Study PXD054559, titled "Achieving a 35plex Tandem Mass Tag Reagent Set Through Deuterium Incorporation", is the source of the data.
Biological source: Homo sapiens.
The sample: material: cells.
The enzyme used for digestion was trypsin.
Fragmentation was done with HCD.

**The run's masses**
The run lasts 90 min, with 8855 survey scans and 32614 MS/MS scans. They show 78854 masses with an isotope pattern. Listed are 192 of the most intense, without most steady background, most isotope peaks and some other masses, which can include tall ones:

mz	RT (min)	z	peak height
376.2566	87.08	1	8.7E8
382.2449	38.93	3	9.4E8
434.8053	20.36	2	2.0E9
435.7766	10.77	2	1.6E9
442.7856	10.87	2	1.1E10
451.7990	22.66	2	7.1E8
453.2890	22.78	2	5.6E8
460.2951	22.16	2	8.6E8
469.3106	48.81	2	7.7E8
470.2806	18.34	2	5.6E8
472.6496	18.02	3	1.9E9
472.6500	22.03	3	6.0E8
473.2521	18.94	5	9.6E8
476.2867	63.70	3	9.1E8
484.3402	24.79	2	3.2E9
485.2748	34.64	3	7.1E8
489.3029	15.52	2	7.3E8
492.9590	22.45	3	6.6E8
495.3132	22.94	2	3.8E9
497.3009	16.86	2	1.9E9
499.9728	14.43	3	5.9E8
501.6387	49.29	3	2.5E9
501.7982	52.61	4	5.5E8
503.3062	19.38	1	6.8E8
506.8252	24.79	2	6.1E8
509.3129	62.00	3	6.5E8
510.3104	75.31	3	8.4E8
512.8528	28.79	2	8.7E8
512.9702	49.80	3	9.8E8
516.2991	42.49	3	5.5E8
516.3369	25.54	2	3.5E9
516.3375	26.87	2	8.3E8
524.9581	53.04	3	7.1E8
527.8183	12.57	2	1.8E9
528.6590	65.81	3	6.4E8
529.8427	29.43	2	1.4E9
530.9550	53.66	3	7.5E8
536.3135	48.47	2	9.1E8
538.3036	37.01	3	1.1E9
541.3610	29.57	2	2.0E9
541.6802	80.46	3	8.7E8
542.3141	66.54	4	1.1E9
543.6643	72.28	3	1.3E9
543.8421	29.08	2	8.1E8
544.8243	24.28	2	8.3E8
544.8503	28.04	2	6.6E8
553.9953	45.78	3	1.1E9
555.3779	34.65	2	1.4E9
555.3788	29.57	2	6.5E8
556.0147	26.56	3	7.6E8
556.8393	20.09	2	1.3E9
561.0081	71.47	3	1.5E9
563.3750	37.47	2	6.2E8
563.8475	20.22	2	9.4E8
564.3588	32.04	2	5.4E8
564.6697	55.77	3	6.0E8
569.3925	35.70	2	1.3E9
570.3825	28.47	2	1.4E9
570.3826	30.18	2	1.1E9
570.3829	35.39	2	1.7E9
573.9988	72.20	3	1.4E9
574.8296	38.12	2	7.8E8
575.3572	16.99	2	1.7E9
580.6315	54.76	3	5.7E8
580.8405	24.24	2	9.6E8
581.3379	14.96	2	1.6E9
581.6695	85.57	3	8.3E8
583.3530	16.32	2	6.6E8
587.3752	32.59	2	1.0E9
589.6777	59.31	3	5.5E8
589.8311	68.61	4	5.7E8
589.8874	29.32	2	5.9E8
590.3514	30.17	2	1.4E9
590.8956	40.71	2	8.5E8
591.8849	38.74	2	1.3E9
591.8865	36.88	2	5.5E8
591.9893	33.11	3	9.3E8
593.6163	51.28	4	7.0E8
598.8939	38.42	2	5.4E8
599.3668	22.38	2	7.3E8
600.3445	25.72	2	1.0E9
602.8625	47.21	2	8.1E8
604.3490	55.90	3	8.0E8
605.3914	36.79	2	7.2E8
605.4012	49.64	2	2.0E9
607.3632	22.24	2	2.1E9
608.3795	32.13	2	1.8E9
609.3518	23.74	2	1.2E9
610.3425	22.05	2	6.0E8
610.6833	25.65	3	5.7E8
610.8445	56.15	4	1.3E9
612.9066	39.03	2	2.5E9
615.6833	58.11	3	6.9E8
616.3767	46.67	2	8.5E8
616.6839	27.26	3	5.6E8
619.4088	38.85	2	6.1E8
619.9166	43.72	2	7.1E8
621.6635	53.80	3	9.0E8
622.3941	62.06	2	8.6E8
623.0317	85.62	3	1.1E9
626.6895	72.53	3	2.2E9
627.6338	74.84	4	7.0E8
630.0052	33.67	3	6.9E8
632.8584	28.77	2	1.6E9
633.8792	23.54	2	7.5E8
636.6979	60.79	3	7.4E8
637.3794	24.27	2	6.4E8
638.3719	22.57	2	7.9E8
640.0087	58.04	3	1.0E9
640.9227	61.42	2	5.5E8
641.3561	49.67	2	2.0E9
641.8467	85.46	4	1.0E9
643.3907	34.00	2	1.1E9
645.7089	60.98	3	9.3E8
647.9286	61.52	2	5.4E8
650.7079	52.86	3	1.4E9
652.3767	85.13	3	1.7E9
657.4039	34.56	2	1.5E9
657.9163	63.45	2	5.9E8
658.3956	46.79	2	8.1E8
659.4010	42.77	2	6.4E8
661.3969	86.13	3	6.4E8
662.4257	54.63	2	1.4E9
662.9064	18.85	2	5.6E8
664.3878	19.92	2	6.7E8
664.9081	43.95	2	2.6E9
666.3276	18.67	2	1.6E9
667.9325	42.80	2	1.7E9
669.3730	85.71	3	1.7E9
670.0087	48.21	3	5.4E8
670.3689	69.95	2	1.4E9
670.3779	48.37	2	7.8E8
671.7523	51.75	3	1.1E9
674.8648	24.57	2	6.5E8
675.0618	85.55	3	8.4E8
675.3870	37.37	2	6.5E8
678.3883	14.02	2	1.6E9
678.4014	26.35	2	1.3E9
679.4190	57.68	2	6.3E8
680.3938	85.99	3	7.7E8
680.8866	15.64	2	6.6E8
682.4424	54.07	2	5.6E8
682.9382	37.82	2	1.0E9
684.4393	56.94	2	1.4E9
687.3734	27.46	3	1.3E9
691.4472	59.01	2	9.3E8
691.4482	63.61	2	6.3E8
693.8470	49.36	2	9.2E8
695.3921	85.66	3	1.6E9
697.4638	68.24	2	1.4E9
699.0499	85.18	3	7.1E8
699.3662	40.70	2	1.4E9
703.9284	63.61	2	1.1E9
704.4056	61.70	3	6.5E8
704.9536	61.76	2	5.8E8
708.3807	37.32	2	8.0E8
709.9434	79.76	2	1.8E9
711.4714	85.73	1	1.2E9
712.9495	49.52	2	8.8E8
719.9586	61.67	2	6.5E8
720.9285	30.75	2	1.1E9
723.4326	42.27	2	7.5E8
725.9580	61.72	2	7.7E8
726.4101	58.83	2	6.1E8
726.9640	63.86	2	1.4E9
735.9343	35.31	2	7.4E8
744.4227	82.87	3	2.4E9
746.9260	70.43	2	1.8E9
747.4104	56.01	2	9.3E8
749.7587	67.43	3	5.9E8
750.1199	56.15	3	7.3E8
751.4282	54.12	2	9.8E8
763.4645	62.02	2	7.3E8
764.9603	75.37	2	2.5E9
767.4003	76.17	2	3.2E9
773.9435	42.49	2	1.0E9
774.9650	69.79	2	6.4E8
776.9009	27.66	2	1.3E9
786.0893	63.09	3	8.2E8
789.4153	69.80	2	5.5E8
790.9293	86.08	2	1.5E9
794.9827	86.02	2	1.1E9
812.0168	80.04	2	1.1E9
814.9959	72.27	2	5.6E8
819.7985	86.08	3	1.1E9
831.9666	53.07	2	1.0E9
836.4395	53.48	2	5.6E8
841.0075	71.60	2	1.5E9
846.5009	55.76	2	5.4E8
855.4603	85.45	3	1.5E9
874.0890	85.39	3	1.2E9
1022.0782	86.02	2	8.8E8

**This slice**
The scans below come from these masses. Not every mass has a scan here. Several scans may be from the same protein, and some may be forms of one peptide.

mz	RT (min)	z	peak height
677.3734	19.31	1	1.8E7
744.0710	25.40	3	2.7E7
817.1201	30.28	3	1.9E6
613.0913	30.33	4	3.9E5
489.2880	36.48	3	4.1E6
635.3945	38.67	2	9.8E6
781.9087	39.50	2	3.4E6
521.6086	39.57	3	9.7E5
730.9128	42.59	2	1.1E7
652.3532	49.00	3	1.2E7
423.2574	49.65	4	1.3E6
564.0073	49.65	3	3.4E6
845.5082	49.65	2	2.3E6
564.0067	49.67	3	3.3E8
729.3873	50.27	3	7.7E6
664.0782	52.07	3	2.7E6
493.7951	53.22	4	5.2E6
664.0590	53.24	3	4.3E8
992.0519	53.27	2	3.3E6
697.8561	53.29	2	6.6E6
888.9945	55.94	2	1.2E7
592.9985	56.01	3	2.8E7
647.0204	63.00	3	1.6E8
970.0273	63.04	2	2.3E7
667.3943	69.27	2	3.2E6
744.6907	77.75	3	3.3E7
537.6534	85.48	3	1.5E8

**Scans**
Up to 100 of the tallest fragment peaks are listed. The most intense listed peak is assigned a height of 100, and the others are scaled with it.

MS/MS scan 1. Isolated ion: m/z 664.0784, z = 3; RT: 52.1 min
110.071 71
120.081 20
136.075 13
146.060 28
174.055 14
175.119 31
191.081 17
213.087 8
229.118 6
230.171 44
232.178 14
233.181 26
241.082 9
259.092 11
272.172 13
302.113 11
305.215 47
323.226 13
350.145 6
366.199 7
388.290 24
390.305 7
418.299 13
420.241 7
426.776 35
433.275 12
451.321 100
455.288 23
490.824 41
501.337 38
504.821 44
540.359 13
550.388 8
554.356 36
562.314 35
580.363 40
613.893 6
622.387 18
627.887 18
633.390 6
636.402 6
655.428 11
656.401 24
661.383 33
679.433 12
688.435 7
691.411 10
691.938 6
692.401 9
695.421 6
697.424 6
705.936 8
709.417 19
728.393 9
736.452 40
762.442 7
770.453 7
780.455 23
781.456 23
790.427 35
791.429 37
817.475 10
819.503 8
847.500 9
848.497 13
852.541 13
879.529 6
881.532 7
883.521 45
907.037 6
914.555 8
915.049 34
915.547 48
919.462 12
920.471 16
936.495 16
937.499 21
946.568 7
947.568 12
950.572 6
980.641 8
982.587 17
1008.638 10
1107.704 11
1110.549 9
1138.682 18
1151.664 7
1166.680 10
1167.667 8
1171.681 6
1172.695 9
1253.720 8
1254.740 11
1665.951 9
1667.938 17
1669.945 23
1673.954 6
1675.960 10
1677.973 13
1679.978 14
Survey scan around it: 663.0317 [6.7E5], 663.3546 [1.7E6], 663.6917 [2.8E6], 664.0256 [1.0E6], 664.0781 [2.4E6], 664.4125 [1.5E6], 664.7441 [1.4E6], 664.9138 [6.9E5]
Annotation:
- 451.321: y1 +K[+304.2071]
- 580.363: y2 +E
- 679.433: y3 +V
- 736.452: y4 +G
- 883.521: y5 +F
- 982.587: y6 +V
- 1138.682: y8 +GV
- 1253.720: y9 +D
- 852.541: b2 +[+304.2071]-K[+304.2071]D
- 426.776: b2²⁺
- 455.288: b3²⁺ +G
- 1008.638: b4 +V
- 504.821: b4²⁺
- 1107.704: b5 +V
- 554.356: b5²⁺
- 627.887: b6²⁺ +F
- 656.401: b7²⁺ +G
- 705.936: b8²⁺ +V
- 770.453: b9²⁺ +E
- 697.424: b8-NH3²⁺
- 980.641: a4
- 120.081: imm. F
- 305.215: tag ion
Putative peptide: [+304.2071]-K[+304.2071]DGVVFGVEK[+304.2071]
How sure: 0.99

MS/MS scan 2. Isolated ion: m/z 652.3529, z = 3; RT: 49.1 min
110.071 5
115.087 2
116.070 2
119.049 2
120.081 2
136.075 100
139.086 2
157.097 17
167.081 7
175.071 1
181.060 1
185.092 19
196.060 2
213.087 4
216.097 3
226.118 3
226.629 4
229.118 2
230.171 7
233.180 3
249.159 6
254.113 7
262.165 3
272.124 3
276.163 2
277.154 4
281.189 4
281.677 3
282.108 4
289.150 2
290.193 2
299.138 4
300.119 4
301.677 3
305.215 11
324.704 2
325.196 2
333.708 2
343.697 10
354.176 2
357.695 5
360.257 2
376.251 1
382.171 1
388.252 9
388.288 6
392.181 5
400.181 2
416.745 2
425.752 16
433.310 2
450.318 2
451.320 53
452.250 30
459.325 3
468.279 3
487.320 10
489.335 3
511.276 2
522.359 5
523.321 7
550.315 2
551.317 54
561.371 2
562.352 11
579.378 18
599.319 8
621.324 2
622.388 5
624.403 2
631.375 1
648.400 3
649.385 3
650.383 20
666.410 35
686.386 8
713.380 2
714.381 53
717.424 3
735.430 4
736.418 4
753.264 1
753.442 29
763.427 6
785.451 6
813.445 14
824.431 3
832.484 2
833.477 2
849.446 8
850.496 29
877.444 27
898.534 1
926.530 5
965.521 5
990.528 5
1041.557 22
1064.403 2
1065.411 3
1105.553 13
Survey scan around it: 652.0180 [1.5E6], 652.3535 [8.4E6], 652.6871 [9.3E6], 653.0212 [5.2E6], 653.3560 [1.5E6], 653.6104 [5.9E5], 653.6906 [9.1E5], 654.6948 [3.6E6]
Annotation:
- 451.320: y1 +K[+304.2071]
- 579.378: y2 +Q
- 290.193: y2²⁺
- 666.410: y3 +S
- 333.708: y3²⁺
- 753.442: y4 +S
- 850.496: y5 +P
- 425.752: y5²⁺
- 965.521: y6 +D
- 452.250: b1 +[+304.2071]-M[+15.9949]
- 551.317: b2 +V
- 714.381: b3 +Y
- 877.444: b4 +Y
- 990.528: b5 +L
- 1105.553: b6 +D
- 433.310: y1-H2O
- 561.371: y2-H2O
- 562.352: y2-NH3
- 281.677: y2-NH3²⁺
- 648.400: y3-H2O
- 649.385: y3-NH3
- 324.704: y3-H2O²⁺
- 325.196: y3-NH3²⁺
- 735.430: y4-H2O
- 736.418: y4-NH3
- 832.484: y5-H2O
- 416.745: y5-H2O²⁺
- 487.320: b2-CH4SO
- 650.383: b3-CH4SO
- 813.445: b4-CH4SO
- 926.530: b5-CH4SO
- 1041.557: b6-CH4SO
- 523.321: a2
- 686.386: a3
- 849.446: a4
- 157.097: int. PS-CO
- 167.081: int. PS-H2O
- 175.071: int. SS
- 185.092: int. PS
- 213.087: int. DP
- 216.097: int. SQ
- 229.118: int. LD
- 249.159: int. YL-CO
- 254.113: int. PSS-H2O
- 272.124: int. PSS
- 277.154: int. YL
- 282.108: int. DPS-H2O
- 300.119: int. DPS
- 392.181: int. YLD
- 400.181: int. PSSQ
- 136.075: imm. Y
- 305.215: tag ion
Putative peptide: [+304.2071]-M[+15.9949]VYYLDPSSQK[+304.2071]
How sure: 0.99

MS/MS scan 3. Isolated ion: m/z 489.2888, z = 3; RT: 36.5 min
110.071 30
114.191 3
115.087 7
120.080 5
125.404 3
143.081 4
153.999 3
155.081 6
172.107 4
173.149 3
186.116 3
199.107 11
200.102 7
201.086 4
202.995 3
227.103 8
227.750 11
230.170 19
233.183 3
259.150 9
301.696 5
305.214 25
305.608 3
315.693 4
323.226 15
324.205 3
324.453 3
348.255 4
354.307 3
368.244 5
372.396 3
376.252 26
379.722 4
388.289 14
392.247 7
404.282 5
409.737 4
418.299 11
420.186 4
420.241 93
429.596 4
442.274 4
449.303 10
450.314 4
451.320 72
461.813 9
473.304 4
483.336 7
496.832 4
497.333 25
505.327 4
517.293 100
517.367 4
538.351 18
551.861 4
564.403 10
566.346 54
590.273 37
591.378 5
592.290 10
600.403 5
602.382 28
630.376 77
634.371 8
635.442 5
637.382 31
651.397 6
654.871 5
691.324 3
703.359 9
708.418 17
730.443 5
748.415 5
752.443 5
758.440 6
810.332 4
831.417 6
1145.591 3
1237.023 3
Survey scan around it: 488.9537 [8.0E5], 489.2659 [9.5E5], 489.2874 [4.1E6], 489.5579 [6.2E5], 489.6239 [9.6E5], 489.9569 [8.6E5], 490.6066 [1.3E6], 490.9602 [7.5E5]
Annotation:
- 451.320: y1 +K[+304.2071]
- 566.346: y2 +D
- 637.382: y3 +A
- 708.418: y4 +A
- 420.241: b1 +[+304.2071]-D
- 517.293: b2 +P
- 630.376: b3 +L
- 758.440: b4 +Q
- 409.737: y5-H2O²⁺
- 392.247: a1
- 602.382: a3
- 730.443: a4
- 115.087: int. AA-CO
- 143.081: int. AA
- 172.107: int. QA-CO
- 200.102: int. QA
- 305.214: tag ion
Putative peptide: [+304.2071]-DPLQAADK[+304.2071]
How sure: 0.99

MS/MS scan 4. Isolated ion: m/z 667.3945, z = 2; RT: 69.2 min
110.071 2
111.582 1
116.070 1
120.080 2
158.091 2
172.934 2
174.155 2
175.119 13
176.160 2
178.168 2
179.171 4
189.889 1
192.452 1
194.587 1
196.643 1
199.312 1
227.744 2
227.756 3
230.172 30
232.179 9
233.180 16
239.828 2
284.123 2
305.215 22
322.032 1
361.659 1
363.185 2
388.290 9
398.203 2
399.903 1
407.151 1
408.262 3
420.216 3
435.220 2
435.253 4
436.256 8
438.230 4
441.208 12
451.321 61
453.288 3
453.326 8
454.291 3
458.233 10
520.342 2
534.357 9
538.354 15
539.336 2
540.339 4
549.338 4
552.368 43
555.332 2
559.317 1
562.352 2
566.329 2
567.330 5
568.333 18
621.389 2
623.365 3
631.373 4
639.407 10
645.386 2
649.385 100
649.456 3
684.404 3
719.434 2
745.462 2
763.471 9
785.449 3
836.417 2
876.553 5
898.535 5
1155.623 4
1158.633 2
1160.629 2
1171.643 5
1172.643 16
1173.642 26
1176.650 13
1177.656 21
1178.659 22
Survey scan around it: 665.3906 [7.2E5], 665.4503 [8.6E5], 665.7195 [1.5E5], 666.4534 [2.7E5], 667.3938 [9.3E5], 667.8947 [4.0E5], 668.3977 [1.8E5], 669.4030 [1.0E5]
Annotation:
- 175.119: y1 +R
- 458.233: y4 +PGE
- 684.404: y6 +LL
- 785.449: y7 +T
- 898.535: y8 +L
- 436.256: b1 +[+304.2071]-M
- 549.338: b2 +L
- 763.471: b4 +TL
- 876.553: b5 +L
- 158.091: y1-NH3
- 441.208: y4-NH3
- 745.462: b4-H2O
- 408.262: a1
- 305.215: tag ion
Putative peptide: [+304.2071]-MLTLLPGER
How sure: 0.90

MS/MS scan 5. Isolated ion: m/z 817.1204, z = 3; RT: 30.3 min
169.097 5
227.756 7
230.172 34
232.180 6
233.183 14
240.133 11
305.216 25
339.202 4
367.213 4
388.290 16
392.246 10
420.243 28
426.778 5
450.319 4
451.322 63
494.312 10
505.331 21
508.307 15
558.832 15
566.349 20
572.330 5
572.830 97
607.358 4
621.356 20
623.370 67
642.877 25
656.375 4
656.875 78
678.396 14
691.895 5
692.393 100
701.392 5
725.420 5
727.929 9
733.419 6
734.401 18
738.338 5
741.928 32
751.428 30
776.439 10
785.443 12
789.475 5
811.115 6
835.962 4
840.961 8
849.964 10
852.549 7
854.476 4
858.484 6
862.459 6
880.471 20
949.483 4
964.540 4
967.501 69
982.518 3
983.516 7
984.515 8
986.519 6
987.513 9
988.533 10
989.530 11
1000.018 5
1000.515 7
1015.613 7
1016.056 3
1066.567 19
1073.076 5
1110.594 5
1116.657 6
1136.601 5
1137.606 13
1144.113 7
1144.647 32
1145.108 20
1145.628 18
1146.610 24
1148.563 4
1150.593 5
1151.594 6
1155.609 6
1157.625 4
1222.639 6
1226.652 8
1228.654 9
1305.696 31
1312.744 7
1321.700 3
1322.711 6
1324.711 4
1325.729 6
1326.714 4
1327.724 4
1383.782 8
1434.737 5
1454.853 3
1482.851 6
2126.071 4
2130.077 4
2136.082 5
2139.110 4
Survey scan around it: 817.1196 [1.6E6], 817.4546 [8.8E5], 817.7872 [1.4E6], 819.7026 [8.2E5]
Annotation:
- 451.322: y1 +K[+304.2071]
- 566.349: y2 +D
- 623.370: y3 +G
- 751.428: y4 +Q
- 880.471: y5 +E
- 967.501: y6 +S
- 1066.567: y7 +V
- 1137.606: y8 +A
- 1305.696: y10 +PA
- 1434.737: y11 +E
- 420.243: b1 +[+304.2071]-D
- 852.549: b2 +K[+304.2071]
- 426.778: b2²⁺
- 1015.613: b3 +Y
- 508.307: b3²⁺
- 1144.647: b4 +E
- 572.830: b4²⁺
- 621.356: b5²⁺ +P
- 1312.744: b6 +A
- 656.875: b6²⁺
- 1383.782: b7 +A
- 692.393: b7²⁺
- 1482.851: b8 +V
- 741.928: b8²⁺
- 785.443: b9²⁺ +S
- 849.964: b10²⁺ +E
- 1000.018: b13²⁺ +QGD
- 733.419: y4-H2O
- 734.401: y4-NH3
- 367.213: y4-H2O²⁺
- 862.459: y5-H2O
- 949.483: y6-H2O
- 776.439: b9-H2O²⁺
- 840.961: b10-H2O²⁺
- 392.246: a1
- 1116.657: a4
- 1454.853: a8
- 811.115: p-H2O³⁺
- 169.097: int. PA
- 240.133: int. PAA
- 339.202: int. PAAV
- 725.420: int. K[+304.2071]YE
- 305.216: tag ion
- 1000.515: b13²⁺ 13C
Putative peptide: [+304.2071]-DK[+304.2071]YEPAAVSEQGDK[+304.2071]
How sure: 0.99

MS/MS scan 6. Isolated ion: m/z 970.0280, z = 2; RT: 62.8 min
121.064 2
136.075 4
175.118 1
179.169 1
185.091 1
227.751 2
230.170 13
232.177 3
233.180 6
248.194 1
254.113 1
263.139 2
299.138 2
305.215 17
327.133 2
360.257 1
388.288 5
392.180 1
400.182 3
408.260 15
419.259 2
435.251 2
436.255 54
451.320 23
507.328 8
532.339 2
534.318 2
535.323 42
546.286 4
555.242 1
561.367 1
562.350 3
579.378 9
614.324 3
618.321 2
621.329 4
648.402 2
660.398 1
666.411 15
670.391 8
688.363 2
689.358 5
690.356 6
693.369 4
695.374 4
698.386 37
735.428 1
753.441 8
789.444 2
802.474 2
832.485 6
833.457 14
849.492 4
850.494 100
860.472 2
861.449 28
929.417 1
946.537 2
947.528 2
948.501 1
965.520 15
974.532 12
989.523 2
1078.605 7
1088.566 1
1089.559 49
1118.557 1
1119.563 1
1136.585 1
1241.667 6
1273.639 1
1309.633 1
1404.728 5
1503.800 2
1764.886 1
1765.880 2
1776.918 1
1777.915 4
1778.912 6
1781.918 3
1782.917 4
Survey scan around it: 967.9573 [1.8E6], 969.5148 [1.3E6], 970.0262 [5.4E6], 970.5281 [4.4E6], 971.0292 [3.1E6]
Compared with scan 2, this peptide measures about 16.00 Da lighter. Shared peaks include that scan's y1, y2, y3, y4, y5 and y6. Moved by the same mass: scan 2's b1 to 436.255, b2 to 535.323, b3 to 698.386, b4 to 861.449, b5 to 974.532.
Annotation:
- 451.320: y1 +K[+304.2071]
- 579.378: y2 +Q
- 666.411: y3 +S
- 753.441: y4 +S
- 850.494: y5 +P
- 965.520: y6 +D
- 1078.605: y7 +L
- 1241.667: y8 +Y
- 1404.728: y9 +Y
- 1503.800: y10 +V
- 436.255: b1 +[+304.2071]-M
- 535.323: b2 +V
- 698.386: b3 +Y
- 861.449: b4 +Y
- 974.532: b5 +L
- 1089.559: b6 +D
- 1273.639: b8 +PS
- 561.367: y2-H2O
- 562.350: y2-NH3
- 648.402: y3-H2O
- 735.428: y4-H2O
- 832.485: y5-H2O
- 948.501: y6-NH3
- 408.260: a1
- 507.328: a2
- 670.391: a3
- 833.457: a4
- 946.537: a5
- 185.091: int. PS
- 263.139: int. VY
- 299.138: int. YY-CO
- 327.133: int. YY
- 392.180: int. YLD
- 400.182: int. PSSQ
- 555.242: int. YYLD
- 136.075: imm. Y
- 305.215: tag ion
Putative peptide: [+304.2071]-MVYYLDPSSQK[+304.2071]
How sure: 0.99

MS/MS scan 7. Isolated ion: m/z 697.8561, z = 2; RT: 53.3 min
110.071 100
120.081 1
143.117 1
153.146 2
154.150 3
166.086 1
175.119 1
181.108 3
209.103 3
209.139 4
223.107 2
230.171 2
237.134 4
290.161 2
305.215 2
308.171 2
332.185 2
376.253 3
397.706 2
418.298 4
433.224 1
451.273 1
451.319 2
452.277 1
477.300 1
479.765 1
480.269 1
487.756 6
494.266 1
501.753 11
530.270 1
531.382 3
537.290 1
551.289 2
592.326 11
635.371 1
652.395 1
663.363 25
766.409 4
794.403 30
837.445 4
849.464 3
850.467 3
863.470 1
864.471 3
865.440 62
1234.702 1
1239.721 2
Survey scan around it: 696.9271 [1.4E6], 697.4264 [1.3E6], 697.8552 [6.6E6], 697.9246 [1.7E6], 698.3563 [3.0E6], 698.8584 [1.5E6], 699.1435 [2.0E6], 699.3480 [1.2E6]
Annotation:
- 166.086: y1 +F
- 223.107: y2 +G
- 530.270: y5 +HVA
- 376.253: b1 +[+304.2071]-A
- 477.300: b2 +T
- 592.326: b3 +D
- 663.363: b4 +A
- 794.403: b5 +M
- 865.440: b6 +A
- 501.753: b7²⁺ +H
- 551.289: b8²⁺ +V
- 635.371: a4
- 766.409: a5
- 837.445: a6
- 181.108: int. AH-CO
- 209.103: int. AH
- 209.139: int. HV-CO
- 237.134: int. HV
- 308.171: int. AHV
- 110.071: imm. H
- 120.081: imm. F
- 305.215: tag ion
Putative peptide: [+304.2071]-ATDAMAHVAGF
How sure: 0.99

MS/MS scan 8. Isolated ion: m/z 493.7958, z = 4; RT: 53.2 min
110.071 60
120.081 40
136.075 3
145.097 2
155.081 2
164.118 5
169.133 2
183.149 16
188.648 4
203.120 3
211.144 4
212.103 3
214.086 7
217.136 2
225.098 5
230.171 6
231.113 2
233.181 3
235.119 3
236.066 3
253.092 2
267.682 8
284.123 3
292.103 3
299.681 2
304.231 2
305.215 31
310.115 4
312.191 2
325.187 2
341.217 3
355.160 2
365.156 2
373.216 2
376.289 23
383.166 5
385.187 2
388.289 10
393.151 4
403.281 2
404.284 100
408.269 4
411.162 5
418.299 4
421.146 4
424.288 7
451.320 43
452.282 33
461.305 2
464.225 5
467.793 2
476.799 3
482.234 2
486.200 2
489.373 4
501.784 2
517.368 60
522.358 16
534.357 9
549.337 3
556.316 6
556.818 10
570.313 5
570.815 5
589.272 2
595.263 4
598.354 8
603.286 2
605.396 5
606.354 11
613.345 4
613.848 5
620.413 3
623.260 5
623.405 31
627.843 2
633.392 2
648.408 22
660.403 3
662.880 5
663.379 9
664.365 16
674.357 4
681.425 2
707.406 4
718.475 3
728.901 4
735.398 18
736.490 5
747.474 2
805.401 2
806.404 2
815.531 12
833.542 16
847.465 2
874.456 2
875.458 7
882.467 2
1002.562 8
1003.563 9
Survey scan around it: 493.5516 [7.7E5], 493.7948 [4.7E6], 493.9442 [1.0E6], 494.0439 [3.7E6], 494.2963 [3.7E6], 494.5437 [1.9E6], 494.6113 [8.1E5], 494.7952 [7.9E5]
Annotation:
- 451.320: y1 +K[+304.2071]
- 522.358: y2 +A
- 623.405: y3 +T
- 736.490: y4 +I
- 833.542: y5 +P
- 613.345: y9²⁺
- 662.880: y10²⁺ +V
- 404.284: b1 +[+304.2071]-V
- 517.368: b2 +I
- 648.408: b3 +M
- 747.474: b4 +V
- 1002.562: b7 +T[-18.0106]GD
- 570.313: b8²⁺ +H
- 605.396: y3-H2O
- 718.475: y4-H2O
- 815.531: y5-H2O
- 408.269: y5-H2O²⁺
- 476.799: y6-H2O²⁺
- 376.289: a1
- 489.373: a2
- 620.413: a3
- 183.149: int. PI-CO
- 211.144: int. PI
- 225.098: int. DH-CO
- 235.119: int. HP
- 253.092: int. DH
- 310.115: int. GDH
- 312.191: int. PIT
- 355.160: int. VT[-18.0106]GD
- 393.151: int. T[-18.0106]GDH
- 110.071: imm. H
- 305.215: tag ion
- 570.815: b8²⁺ 13C
- 613.848: y9²⁺ 13C
- 1003.563: b7 13C
Putative peptide: [+304.2071]-VIMVT[-18.0106]GDHPITAK[+304.2071]
How sure: 0.60
Runners-up: [+304.2071]-VIMVTGD[-18.0106]HPITAK[+304.2071] (confidence 0.25)

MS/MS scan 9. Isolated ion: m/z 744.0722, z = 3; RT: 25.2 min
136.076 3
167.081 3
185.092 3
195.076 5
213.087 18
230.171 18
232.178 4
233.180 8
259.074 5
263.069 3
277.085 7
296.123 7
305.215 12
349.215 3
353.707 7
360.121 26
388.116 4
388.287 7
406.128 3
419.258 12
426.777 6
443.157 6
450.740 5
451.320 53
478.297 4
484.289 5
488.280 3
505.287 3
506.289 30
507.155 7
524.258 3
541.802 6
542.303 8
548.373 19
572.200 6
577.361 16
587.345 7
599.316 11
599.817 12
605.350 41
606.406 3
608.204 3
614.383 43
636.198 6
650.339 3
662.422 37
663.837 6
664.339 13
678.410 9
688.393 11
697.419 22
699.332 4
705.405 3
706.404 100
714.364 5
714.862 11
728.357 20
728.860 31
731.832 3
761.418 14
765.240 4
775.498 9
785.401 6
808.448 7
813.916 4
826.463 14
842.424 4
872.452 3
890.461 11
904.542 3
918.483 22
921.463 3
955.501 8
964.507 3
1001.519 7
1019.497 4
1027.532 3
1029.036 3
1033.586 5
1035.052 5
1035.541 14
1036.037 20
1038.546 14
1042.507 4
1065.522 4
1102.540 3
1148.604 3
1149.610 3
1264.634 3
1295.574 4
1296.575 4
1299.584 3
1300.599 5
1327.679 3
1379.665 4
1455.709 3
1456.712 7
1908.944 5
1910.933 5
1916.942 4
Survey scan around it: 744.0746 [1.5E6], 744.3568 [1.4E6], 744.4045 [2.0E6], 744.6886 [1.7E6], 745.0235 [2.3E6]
Annotation:
- 451.320: y1 +K[+304.2071]
- 548.373: y2 +P
- 662.422: y4 +GG
- 775.498: y5 +I
- 904.542: y6 +E
- 1033.586: y7 +E
- 1148.604: y8 +D
- 426.777: b2²⁺ +[+304.2071]-K[+304.2071]D
- 484.289: b3²⁺ +D
- 541.802: b4²⁺ +D
- 599.316: b5²⁺ +D
- 663.837: b6²⁺ +E
- 1455.709: b7 +E
- 728.357: b7²⁺
- 305.215: tag ion
- 542.303: b4²⁺ 13C
- 599.817: b5²⁺ 13C
- 728.860: b7²⁺ 13C
- 1149.610: y8 13C
Putative peptide: [+304.2071]-K[+304.2071]DDDDEEIGGPK[+304.2071]
How sure: 0.99

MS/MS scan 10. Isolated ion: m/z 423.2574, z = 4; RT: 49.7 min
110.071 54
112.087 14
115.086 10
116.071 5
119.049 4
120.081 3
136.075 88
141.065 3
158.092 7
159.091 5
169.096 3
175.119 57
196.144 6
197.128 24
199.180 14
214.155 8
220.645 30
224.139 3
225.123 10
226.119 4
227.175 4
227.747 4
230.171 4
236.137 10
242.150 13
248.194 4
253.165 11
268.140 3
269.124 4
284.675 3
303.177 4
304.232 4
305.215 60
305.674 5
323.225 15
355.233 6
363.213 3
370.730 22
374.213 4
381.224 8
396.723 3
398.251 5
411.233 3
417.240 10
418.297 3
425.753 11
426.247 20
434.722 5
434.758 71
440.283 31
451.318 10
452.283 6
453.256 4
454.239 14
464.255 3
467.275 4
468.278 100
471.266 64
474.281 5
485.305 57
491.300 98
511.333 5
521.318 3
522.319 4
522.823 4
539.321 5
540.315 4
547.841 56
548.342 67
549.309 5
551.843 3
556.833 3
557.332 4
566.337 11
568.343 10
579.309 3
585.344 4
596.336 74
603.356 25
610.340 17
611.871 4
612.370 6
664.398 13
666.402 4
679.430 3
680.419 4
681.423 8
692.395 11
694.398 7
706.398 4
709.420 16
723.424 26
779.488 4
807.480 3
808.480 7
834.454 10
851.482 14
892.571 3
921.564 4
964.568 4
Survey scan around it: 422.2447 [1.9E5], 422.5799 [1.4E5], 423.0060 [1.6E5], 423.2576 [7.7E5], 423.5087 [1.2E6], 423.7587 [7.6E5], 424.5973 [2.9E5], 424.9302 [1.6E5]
Annotation:
- 175.119: y1 +R
- 303.177: y2 +Q
- 374.213: y3 +A
- 471.266: y4 +P
- 236.137: y4²⁺
- 370.730: y6²⁺ +LR
- 434.758: y7²⁺ +Q
- 491.300: y8²⁺ +L
- 547.841: y9²⁺ +L
- 611.871: y10²⁺ +Q
- 468.278: b1 +[+304.2071]-Y
- 596.336: b2 +Q
- 709.420: b3 +L
- 158.092: y1-NH3
- 453.256: y4-H2O
- 454.239: y4-NH3
- 610.340: y5-NH3
- 305.674: y5-NH3²⁺
- 723.424: y6-NH3
- 851.482: y7-NH3
- 426.247: y7-NH3²⁺
- 964.568: y8-NH3
- 603.356: y10-NH3²⁺
- 579.309: b2-NH3
- 692.395: b3-NH3
- 440.283: a1
- 568.343: a2
- 681.423: a3
- 169.096: int. PA
- 199.180: int. LL-CO
- 214.155: int. QL-CO
- 227.175: int. LL
- 242.150: int. QL
- 355.233: int. QLL
- 398.251: int. QLR
- 511.333: int. LQLR
- 112.087: imm. R-NH3
- 136.075: imm. Y
- 305.215: tag ion
- 548.342: y9²⁺ 13C
Putative peptide: [+304.2071]-YQLLQLRPAQR
How sure: 0.99

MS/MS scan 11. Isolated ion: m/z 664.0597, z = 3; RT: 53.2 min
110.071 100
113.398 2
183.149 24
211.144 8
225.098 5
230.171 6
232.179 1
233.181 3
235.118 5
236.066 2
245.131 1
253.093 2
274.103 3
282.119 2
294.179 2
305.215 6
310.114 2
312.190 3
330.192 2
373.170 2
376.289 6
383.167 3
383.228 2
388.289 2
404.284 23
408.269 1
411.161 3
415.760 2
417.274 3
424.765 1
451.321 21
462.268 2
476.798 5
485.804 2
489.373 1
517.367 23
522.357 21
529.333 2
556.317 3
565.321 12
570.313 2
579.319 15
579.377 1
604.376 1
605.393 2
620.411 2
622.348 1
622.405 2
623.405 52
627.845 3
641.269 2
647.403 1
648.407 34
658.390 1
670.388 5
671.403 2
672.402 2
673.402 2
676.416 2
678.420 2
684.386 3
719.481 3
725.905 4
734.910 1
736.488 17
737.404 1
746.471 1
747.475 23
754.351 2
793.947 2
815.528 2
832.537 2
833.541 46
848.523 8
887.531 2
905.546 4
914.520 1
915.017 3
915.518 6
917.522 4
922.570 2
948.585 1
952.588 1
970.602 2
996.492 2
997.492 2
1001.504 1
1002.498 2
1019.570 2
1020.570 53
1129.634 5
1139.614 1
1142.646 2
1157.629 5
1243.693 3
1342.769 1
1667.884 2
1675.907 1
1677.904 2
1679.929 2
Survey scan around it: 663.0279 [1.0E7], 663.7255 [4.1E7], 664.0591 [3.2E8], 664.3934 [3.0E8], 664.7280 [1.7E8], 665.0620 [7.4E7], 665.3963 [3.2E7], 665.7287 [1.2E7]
Annotation:
- 451.321: y1 +K[+304.2071]
- 522.357: y2 +A
- 623.405: y3 +T
- 736.488: y4 +I
- 833.541: y5 +P
- 417.274: y5²⁺
- 970.602: y6 +H
- 485.804: y6²⁺
- 1142.646: y8 +GD
- 1243.693: y9 +T
- 622.348: y9²⁺
- 1342.769: y10 +V
- 737.404: y11²⁺ +M
- 793.947: y12²⁺ +I
- 404.284: b1 +[+304.2071]-V
- 517.367: b2 +I
- 648.407: b3 +M
- 747.475: b4 +V
- 848.523: b5 +T
- 905.546: b6 +G
- 1020.570: b7 +D
- 1157.629: b8 +H
- 579.319: b8²⁺
- 627.845: b9²⁺ +P
- 684.386: b10²⁺ +I
- 734.910: b11²⁺ +T
- 605.393: y3-H2O
- 815.528: y5-H2O
- 408.269: y5-H2O²⁺
- 952.588: y6-H2O
- 476.798: y6-H2O²⁺
- 887.531: b6-H2O
- 1139.614: b8-H2O
- 570.313: b8-H2O²⁺
- 725.905: b11-H2O²⁺
- 376.289: a1
- 489.373: a2
- 620.411: a3
- 719.481: a4
- 1129.634: a8
- 658.390: p-NH3³⁺
- 183.149: int. PI-CO
- 211.144: int. PI
- 225.098: int. DH-CO
- 235.118: int. HP
- 245.131: int. IM
- 253.093: int. DH
- 274.103: int. TGD
- 294.179: int. PIT-H2O
- 310.114: int. GDH
- 312.190: int. PIT
- 373.170: int. VTGD
- 383.228: int. PITA
- 411.161: int. TGDH
- 110.071: imm. H
- 305.215: tag ion
Putative peptide: [+304.2071]-VIMVTGDHPITAK[+304.2071]
How sure: 0.99

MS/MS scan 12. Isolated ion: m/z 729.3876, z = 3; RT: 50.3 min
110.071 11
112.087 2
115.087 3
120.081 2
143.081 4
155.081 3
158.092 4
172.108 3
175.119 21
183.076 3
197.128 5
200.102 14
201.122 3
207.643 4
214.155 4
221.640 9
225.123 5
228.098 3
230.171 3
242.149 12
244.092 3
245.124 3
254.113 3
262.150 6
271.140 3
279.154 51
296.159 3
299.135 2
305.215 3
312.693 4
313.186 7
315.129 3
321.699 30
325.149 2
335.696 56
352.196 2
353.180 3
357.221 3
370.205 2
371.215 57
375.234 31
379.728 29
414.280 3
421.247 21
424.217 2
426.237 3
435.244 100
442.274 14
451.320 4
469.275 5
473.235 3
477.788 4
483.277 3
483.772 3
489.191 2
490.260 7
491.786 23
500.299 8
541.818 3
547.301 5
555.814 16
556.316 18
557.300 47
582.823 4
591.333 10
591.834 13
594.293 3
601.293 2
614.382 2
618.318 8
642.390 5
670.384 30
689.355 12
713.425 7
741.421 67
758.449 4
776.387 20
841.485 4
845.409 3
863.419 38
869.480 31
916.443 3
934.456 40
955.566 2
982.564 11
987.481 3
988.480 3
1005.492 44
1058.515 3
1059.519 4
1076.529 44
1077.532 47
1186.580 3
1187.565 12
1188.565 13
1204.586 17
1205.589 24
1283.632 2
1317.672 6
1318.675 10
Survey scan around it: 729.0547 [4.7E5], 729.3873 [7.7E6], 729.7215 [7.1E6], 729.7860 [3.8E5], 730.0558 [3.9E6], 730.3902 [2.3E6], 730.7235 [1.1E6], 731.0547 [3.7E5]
Annotation:
- 175.119: y1 +R
- 262.150: y2 +S
- 375.234: y3 +L
- 490.260: y4 +D
- 618.318: y5 +Q
- 689.355: y6 +A
- 776.387: y7 +S
- 863.419: y8 +S
- 934.456: y9 +A
- 1005.492: y10 +A
- 1076.529: y11 +A
- 1204.586: y12 +Q
- 1317.672: y13 +L
- 442.274: b1 +[+304.2071]-H
- 221.640: b1²⁺
- 557.300: b2 +D
- 279.154: b2²⁺
- 670.384: b3 +L
- 335.696: b3²⁺
- 741.421: b4 +A
- 371.215: b4²⁺
- 869.480: b5 +Q
- 435.244: b5²⁺
- 982.564: b6 +L
- 491.786: b6²⁺
- 555.814: b7²⁺ +Q
- 591.333: b8²⁺ +A
- 158.092: y1-NH3
- 245.124: y2-NH3
- 357.221: y3-H2O
- 473.235: y4-NH3
- 601.293: y5-NH3
- 845.409: y8-H2O
- 916.443: y9-H2O
- 987.481: y10-H2O
- 1058.515: y11-H2O
- 1186.580: y12-H2O
- 1187.565: y12-NH3
- 426.237: b5-H2O²⁺
- 483.277: b6-NH3²⁺
- 547.301: b7-NH3²⁺
- 582.823: b8-NH3²⁺
- 414.280: a1
- 642.390: a3
- 713.425: a4
- 841.485: a5
- 115.087: int. AA-CO
- 143.081: int. AA
- 172.108: int. AQ-CO
- 200.102: int. AQ
- 201.122: int. LS
- 214.155: int. QL-CO
- 242.149: int. QL
- 244.092: int. QD
- 271.140: int. QAA
- 313.186: int. LAQ
- 315.129: int. AQD
- 370.205: int. QLQ
- 110.071: imm. H
- 112.087: imm. R-NH3
- 305.215: tag ion
- 556.316: b7²⁺ 13C
- 591.834: b8²⁺ 13C
- 988.480: y10-H2O 13C
- 1077.532: y11 13C
- 1188.565: y12-NH3 13C
- 1205.589: y12 13C
Putative peptide: [+304.2071]-HDLAQLQAAASSAQDLSR
How sure: 0.99

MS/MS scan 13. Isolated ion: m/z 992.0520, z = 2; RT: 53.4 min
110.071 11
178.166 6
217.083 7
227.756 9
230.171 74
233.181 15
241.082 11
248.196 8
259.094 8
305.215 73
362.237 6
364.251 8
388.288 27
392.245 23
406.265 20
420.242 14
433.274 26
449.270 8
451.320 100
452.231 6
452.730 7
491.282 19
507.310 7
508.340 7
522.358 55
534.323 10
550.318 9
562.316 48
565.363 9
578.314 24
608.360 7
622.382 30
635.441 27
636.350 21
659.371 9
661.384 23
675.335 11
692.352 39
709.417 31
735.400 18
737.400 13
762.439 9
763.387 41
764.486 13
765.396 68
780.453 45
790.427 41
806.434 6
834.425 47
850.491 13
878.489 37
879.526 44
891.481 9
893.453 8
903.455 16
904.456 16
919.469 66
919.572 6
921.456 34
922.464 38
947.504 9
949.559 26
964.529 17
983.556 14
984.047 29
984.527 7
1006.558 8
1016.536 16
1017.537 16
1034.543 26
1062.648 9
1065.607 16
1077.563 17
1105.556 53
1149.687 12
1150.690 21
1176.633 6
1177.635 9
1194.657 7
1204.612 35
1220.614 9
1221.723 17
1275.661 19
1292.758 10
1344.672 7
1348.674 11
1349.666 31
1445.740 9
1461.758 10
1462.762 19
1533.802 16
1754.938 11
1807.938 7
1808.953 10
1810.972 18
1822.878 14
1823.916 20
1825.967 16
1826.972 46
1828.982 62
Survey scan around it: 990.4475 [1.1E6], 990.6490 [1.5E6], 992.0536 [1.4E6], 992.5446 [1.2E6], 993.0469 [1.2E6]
Annotation:
- 451.320: y1 +K[+304.2071]
- 522.358: y2 +A
- 635.441: y3 +L
- 764.486: y4 +E
- 949.559: y6 +AN
- 1062.648: y7 +L
- 1149.687: y8 +S
- 392.245: b1 +[+304.2071]-S
- 449.270: b2 +G
- 578.314: b3 +E
- 692.352: b4 +N
- 763.387: b5 +A
- 834.425: b6 +A
- 921.456: b7 +S
- 1034.543: b8 +L
- 1348.674: b11 +ANE
- 1461.758: b12 +L
- 675.335: b4-NH3
- 903.455: b7-H2O
- 1016.536: b8-H2O
- 1017.537: b8-NH3
- 364.251: a1
- 550.318: a3
- 735.400: a5
- 806.434: a6
- 983.556: p-NH3²⁺
- 305.215: tag ion
- 904.456: b7-H2O 13C
- 922.464: b7 13C
Putative peptide: [+304.2071]-SGENAASLANELAK[+304.2071]
How sure: 0.99

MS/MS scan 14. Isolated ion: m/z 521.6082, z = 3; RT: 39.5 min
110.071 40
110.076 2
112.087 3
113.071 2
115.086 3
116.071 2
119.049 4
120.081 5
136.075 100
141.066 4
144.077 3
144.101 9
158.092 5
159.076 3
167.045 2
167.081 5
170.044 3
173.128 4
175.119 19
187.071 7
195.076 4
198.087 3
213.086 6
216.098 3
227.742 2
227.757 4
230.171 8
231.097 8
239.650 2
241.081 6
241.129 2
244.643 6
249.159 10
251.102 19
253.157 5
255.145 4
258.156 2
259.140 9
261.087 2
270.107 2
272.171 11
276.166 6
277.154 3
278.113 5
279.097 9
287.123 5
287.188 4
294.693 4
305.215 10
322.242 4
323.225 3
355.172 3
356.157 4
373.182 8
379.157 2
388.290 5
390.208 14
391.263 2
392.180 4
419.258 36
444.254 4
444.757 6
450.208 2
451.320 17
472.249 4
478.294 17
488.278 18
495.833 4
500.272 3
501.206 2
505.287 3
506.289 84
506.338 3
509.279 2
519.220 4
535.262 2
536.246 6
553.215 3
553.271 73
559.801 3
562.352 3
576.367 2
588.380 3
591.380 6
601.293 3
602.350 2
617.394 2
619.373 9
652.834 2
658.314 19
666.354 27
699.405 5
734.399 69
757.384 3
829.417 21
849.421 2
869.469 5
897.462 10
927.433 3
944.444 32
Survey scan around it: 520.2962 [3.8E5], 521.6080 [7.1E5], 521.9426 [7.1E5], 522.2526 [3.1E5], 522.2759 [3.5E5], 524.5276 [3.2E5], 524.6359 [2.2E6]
Annotation:
- 175.119: y1 +R
- 276.166: y2 +T
- 390.208: y3 +N
- 553.271: y4 +Y
- 666.354: y5 +I
- 829.417: y6 +Y
- 944.444: y7 +D
- 419.258: b1 +[+304.2071]-N
- 506.289: b2 +S
- 619.373: b3 +I
- 734.399: b4 +D
- 897.462: b5 +Y
- 158.092: y1-NH3
- 258.156: y2-H2O
- 259.140: y2-NH3
- 373.182: y3-NH3
- 535.262: y4-H2O
- 536.246: y4-NH3
- 488.278: b2-H2O
- 602.350: b3-NH3
- 391.263: a1
- 478.294: a2
- 591.380: a3
- 869.469: a5
- 198.087: int. NT-H2O
- 216.098: int. NT
- 249.159: int. YI-CO
- 251.102: int. DY-CO
- 277.154: int. YI
- 278.113: int. YN
- 279.097: int. DY
- 379.157: int. YNT
- 392.180: int. IDY
- 112.087: imm. R-NH3
- 136.075: imm. Y
- 305.215: tag ion
Putative peptide: [+304.2071]-NSIDYIYNTR
How sure: 0.99

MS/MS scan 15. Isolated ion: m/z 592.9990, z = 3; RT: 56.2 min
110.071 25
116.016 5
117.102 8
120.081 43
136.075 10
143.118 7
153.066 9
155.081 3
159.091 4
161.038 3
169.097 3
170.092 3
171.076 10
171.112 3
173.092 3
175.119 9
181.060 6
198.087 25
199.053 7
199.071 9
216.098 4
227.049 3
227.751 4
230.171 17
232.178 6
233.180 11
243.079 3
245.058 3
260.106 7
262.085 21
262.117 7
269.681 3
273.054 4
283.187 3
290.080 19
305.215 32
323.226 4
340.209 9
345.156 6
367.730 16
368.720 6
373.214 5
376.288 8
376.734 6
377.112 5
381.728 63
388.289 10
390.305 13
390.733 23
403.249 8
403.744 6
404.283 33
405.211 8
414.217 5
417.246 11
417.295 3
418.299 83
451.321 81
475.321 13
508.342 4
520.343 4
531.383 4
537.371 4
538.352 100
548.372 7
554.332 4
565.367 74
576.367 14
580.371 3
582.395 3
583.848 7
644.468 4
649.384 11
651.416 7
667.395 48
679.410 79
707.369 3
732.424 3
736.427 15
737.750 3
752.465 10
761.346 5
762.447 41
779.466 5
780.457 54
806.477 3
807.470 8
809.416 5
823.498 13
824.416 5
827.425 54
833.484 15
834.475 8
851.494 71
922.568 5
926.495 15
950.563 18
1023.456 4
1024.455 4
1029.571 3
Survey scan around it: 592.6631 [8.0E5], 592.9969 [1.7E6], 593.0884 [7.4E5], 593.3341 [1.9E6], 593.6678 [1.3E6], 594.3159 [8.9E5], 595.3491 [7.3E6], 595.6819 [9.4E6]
Annotation:
- 451.321: y1 +K[+304.2071]
- 538.352: y2 +S
- 269.681: y2²⁺
- 667.395: y3 +E
- 827.425: y4 +C[+57.0215]
- 414.217: y4²⁺
- 926.495: y5 +V
- 418.299: b1 +[+304.2071]-L
- 565.367: b2 +F
- 679.410: b3 +N
- 780.457: b4 +T
- 851.494: b5 +A
- 950.563: b6 +V
- 520.343: y2-H2O
- 649.384: y3-H2O
- 809.416: y4-H2O
- 405.211: y4-H2O²⁺
- 762.447: b4-H2O
- 833.484: b5-H2O
- 834.475: b5-NH3
- 390.305: a1
- 537.371: a2
- 651.416: a3
- 752.465: a4
- 823.498: a5
- 922.568: a6
- 143.118: int. AV-CO
- 155.081: int. TA-H2O
- 171.112: int. AV
- 173.092: int. TA
- 198.087: int. NT-H2O
- 216.098: int. NT
- 260.106: int. VC[+57.0215]
- 262.085: int. C[+57.0215]E-CO
- 262.117: int. FN
- 290.080: int. C[+57.0215]E
- 377.112: int. C[+57.0215]ES
- 120.081: imm. F
- 305.215: tag ion
Putative peptide: [+304.2071]-LFNTAVC[+57.0215]ESK[+304.2071]
How sure: 0.99

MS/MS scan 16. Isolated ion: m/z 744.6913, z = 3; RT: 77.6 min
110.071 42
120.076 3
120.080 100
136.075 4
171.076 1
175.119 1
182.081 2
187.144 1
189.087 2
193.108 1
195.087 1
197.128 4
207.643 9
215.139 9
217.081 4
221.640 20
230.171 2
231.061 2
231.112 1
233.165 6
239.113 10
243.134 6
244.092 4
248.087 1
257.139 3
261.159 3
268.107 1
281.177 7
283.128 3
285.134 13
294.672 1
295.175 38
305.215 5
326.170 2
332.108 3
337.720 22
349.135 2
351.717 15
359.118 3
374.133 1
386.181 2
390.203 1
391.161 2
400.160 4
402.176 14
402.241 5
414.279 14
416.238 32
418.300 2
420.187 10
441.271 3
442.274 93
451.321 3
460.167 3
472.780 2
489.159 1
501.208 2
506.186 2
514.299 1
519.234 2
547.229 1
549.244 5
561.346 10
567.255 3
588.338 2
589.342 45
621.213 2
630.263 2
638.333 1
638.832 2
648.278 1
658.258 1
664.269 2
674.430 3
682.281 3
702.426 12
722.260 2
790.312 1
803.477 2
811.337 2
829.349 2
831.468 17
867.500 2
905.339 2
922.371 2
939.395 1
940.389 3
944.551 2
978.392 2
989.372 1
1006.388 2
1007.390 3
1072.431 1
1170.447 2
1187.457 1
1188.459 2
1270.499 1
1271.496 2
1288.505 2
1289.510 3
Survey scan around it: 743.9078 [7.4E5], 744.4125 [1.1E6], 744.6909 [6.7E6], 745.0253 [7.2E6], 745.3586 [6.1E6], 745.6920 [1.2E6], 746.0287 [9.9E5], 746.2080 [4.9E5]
Annotation:
- 182.081: y1 +Y
- 283.128: y2 +T
- 420.187: y3 +H
- 567.255: y4 +F
- 682.281: y5 +D
- 829.349: y6 +F
- 1072.431: y8 +DQ
- 1187.457: y9 +D
- 1288.505: y10 +T
- 442.274: b1 +[+304.2071]-H
- 221.640: b1²⁺
- 589.342: b2 +F
- 295.175: b2²⁺
- 702.426: b3 +I
- 351.717: b3²⁺
- 831.468: b4 +E
- 416.238: b4²⁺
- 944.551: b5 +I
- 472.780: b5²⁺
- 638.333: b8²⁺ +TDD
- 402.176: y3-H2O
- 549.244: y4-H2O
- 664.269: y5-H2O
- 811.337: y6-H2O
- 939.395: y7-H2O
- 940.389: y7-NH3
- 1170.447: y9-NH3
- 1270.499: y10-H2O
- 1271.496: y10-NH3
- 514.299: b6-H2O²⁺
- 414.279: a1
- 561.346: a2
- 674.430: a3
- 803.477: a4
- 187.144: int. IT-CO
- 189.087: int. TD-CO
- 197.128: int. IT-H2O
- 215.139: int. IT
- 217.081: int. TD
- 231.061: int. DD
- 233.165: int. FI-CO
- 239.113: int. HT
- 243.134: int. IE
- 244.092: int. DQ
- 257.139: int. FH-CO
- 261.159: int. FI
- 285.134: int. FH
- 332.108: int. TDD
- 359.118: int. DDQ
- 386.181: int. FHT
- 390.203: int. FIE
- 391.161: int. DQF
- 400.160: int. DFH
- 460.167: int. TDDQ
- 501.208: int. DFHT
- 506.186: int. DDQF
- 547.229: int. FDFH
- 110.071: imm. H
- 120.080: imm. F
- 136.075: imm. Y
- 305.215: tag ion
- 638.832: b8²⁺ 13C
- 1289.510: y10 13C
Putative peptide: [+304.2071]-HFIEITDDQFDFHTY
How sure: 0.99

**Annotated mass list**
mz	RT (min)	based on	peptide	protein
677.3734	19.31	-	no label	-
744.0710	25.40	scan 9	[+304.2071]-K[+304.2071]DDDDEEIGGPK[+304.2071]	NAA15
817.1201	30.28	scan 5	[+304.2071]-DK[+304.2071]YEPAAVSEQGDK[+304.2071]	ATP1A1
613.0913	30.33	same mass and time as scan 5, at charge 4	[+304.2071]-DK[+304.2071]YEPAAVSEQGDK[+304.2071]	ATP1A1
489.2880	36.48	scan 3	[+304.2071]-DPLQAADK[+304.2071]	ADGRL2
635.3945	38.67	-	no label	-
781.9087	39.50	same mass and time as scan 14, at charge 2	[+304.2071]-NSIDYIYNTR	ADGRL2
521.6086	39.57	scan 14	[+304.2071]-NSIDYIYNTR	ADGRL2
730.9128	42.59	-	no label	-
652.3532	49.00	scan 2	[+304.2071]-M[+15.9949]VYYLDPSSQK[+304.2071]	NAA15
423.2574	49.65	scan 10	[+304.2071]-YQLLQLRPAQR	NAA15
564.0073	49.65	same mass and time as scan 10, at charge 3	[+304.2071]-YQLLQLRPAQR	NAA15
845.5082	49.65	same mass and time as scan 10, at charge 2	[+304.2071]-YQLLQLRPAQR	NAA15
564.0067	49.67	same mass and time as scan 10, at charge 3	[+304.2071]-YQLLQLRPAQR	NAA15
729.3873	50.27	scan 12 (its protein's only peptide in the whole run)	[+304.2071]-HDLAQLQAAASSAQDLSR	DHX34 (rests on one peptide)
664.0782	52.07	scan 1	[+304.2071]-K[+304.2071]DGVVFGVEK[+304.2071]	PSMA3
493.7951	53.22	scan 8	[+304.2071]-VIMVT[-18.0106]GDHPITAK[+304.2071] (site uncertain)	ATP1A1 (or a close relative)
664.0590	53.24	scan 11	[+304.2071]-VIMVTGDHPITAK[+304.2071]	ATP1A1 (or a close relative)
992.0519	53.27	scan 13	[+304.2071]-SGENAASLANELAK[+304.2071]	ADGRL2
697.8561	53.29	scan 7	[+304.2071]-ATDAMAHVAGF	FAHD2A (or a close relative)
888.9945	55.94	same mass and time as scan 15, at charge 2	[+304.2071]-LFNTAVC[+57.0215]ESK[+304.2071]	NAA15
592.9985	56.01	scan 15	[+304.2071]-LFNTAVC[+57.0215]ESK[+304.2071]	NAA15
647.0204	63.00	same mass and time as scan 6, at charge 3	[+304.2071]-MVYYLDPSSQK[+304.2071]	NAA15
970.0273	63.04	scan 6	[+304.2071]-MVYYLDPSSQK[+304.2071]	NAA15
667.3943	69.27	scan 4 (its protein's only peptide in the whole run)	[+304.2071]-MLTLLPGER	AUNIP (rests on one peptide)
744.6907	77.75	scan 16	[+304.2071]-HFIEITDDQFDFHTY	NAA15
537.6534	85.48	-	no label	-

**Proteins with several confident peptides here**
- Scans 2, 6, 9, 10, 15 and 16: 5 peptides of N-alpha-acetyltransferase 15, NatA auxiliary subunit (NAA15, Q9BXJ9). These scans cover residues 138-148, 514-528, 628-639, 715-724 and 771-781 of its 866 residues.
- Scans 3, 13 and 14: 3 peptides of Adhesion G protein-coupled receptor L2 (ADGRL2, O95490). These scans cover residues 162-169, 338-347 and 535-548 of its 1459 residues.
- Scans 5, 8 and 11: 2 peptides of Sodium/potassium-transporting ATPase subunit alpha-1 (ATP1A1, P05023). These scans cover residues 8-21 and 613-625 of its 1023 residues. 1 of the peptides could also come from a close relative.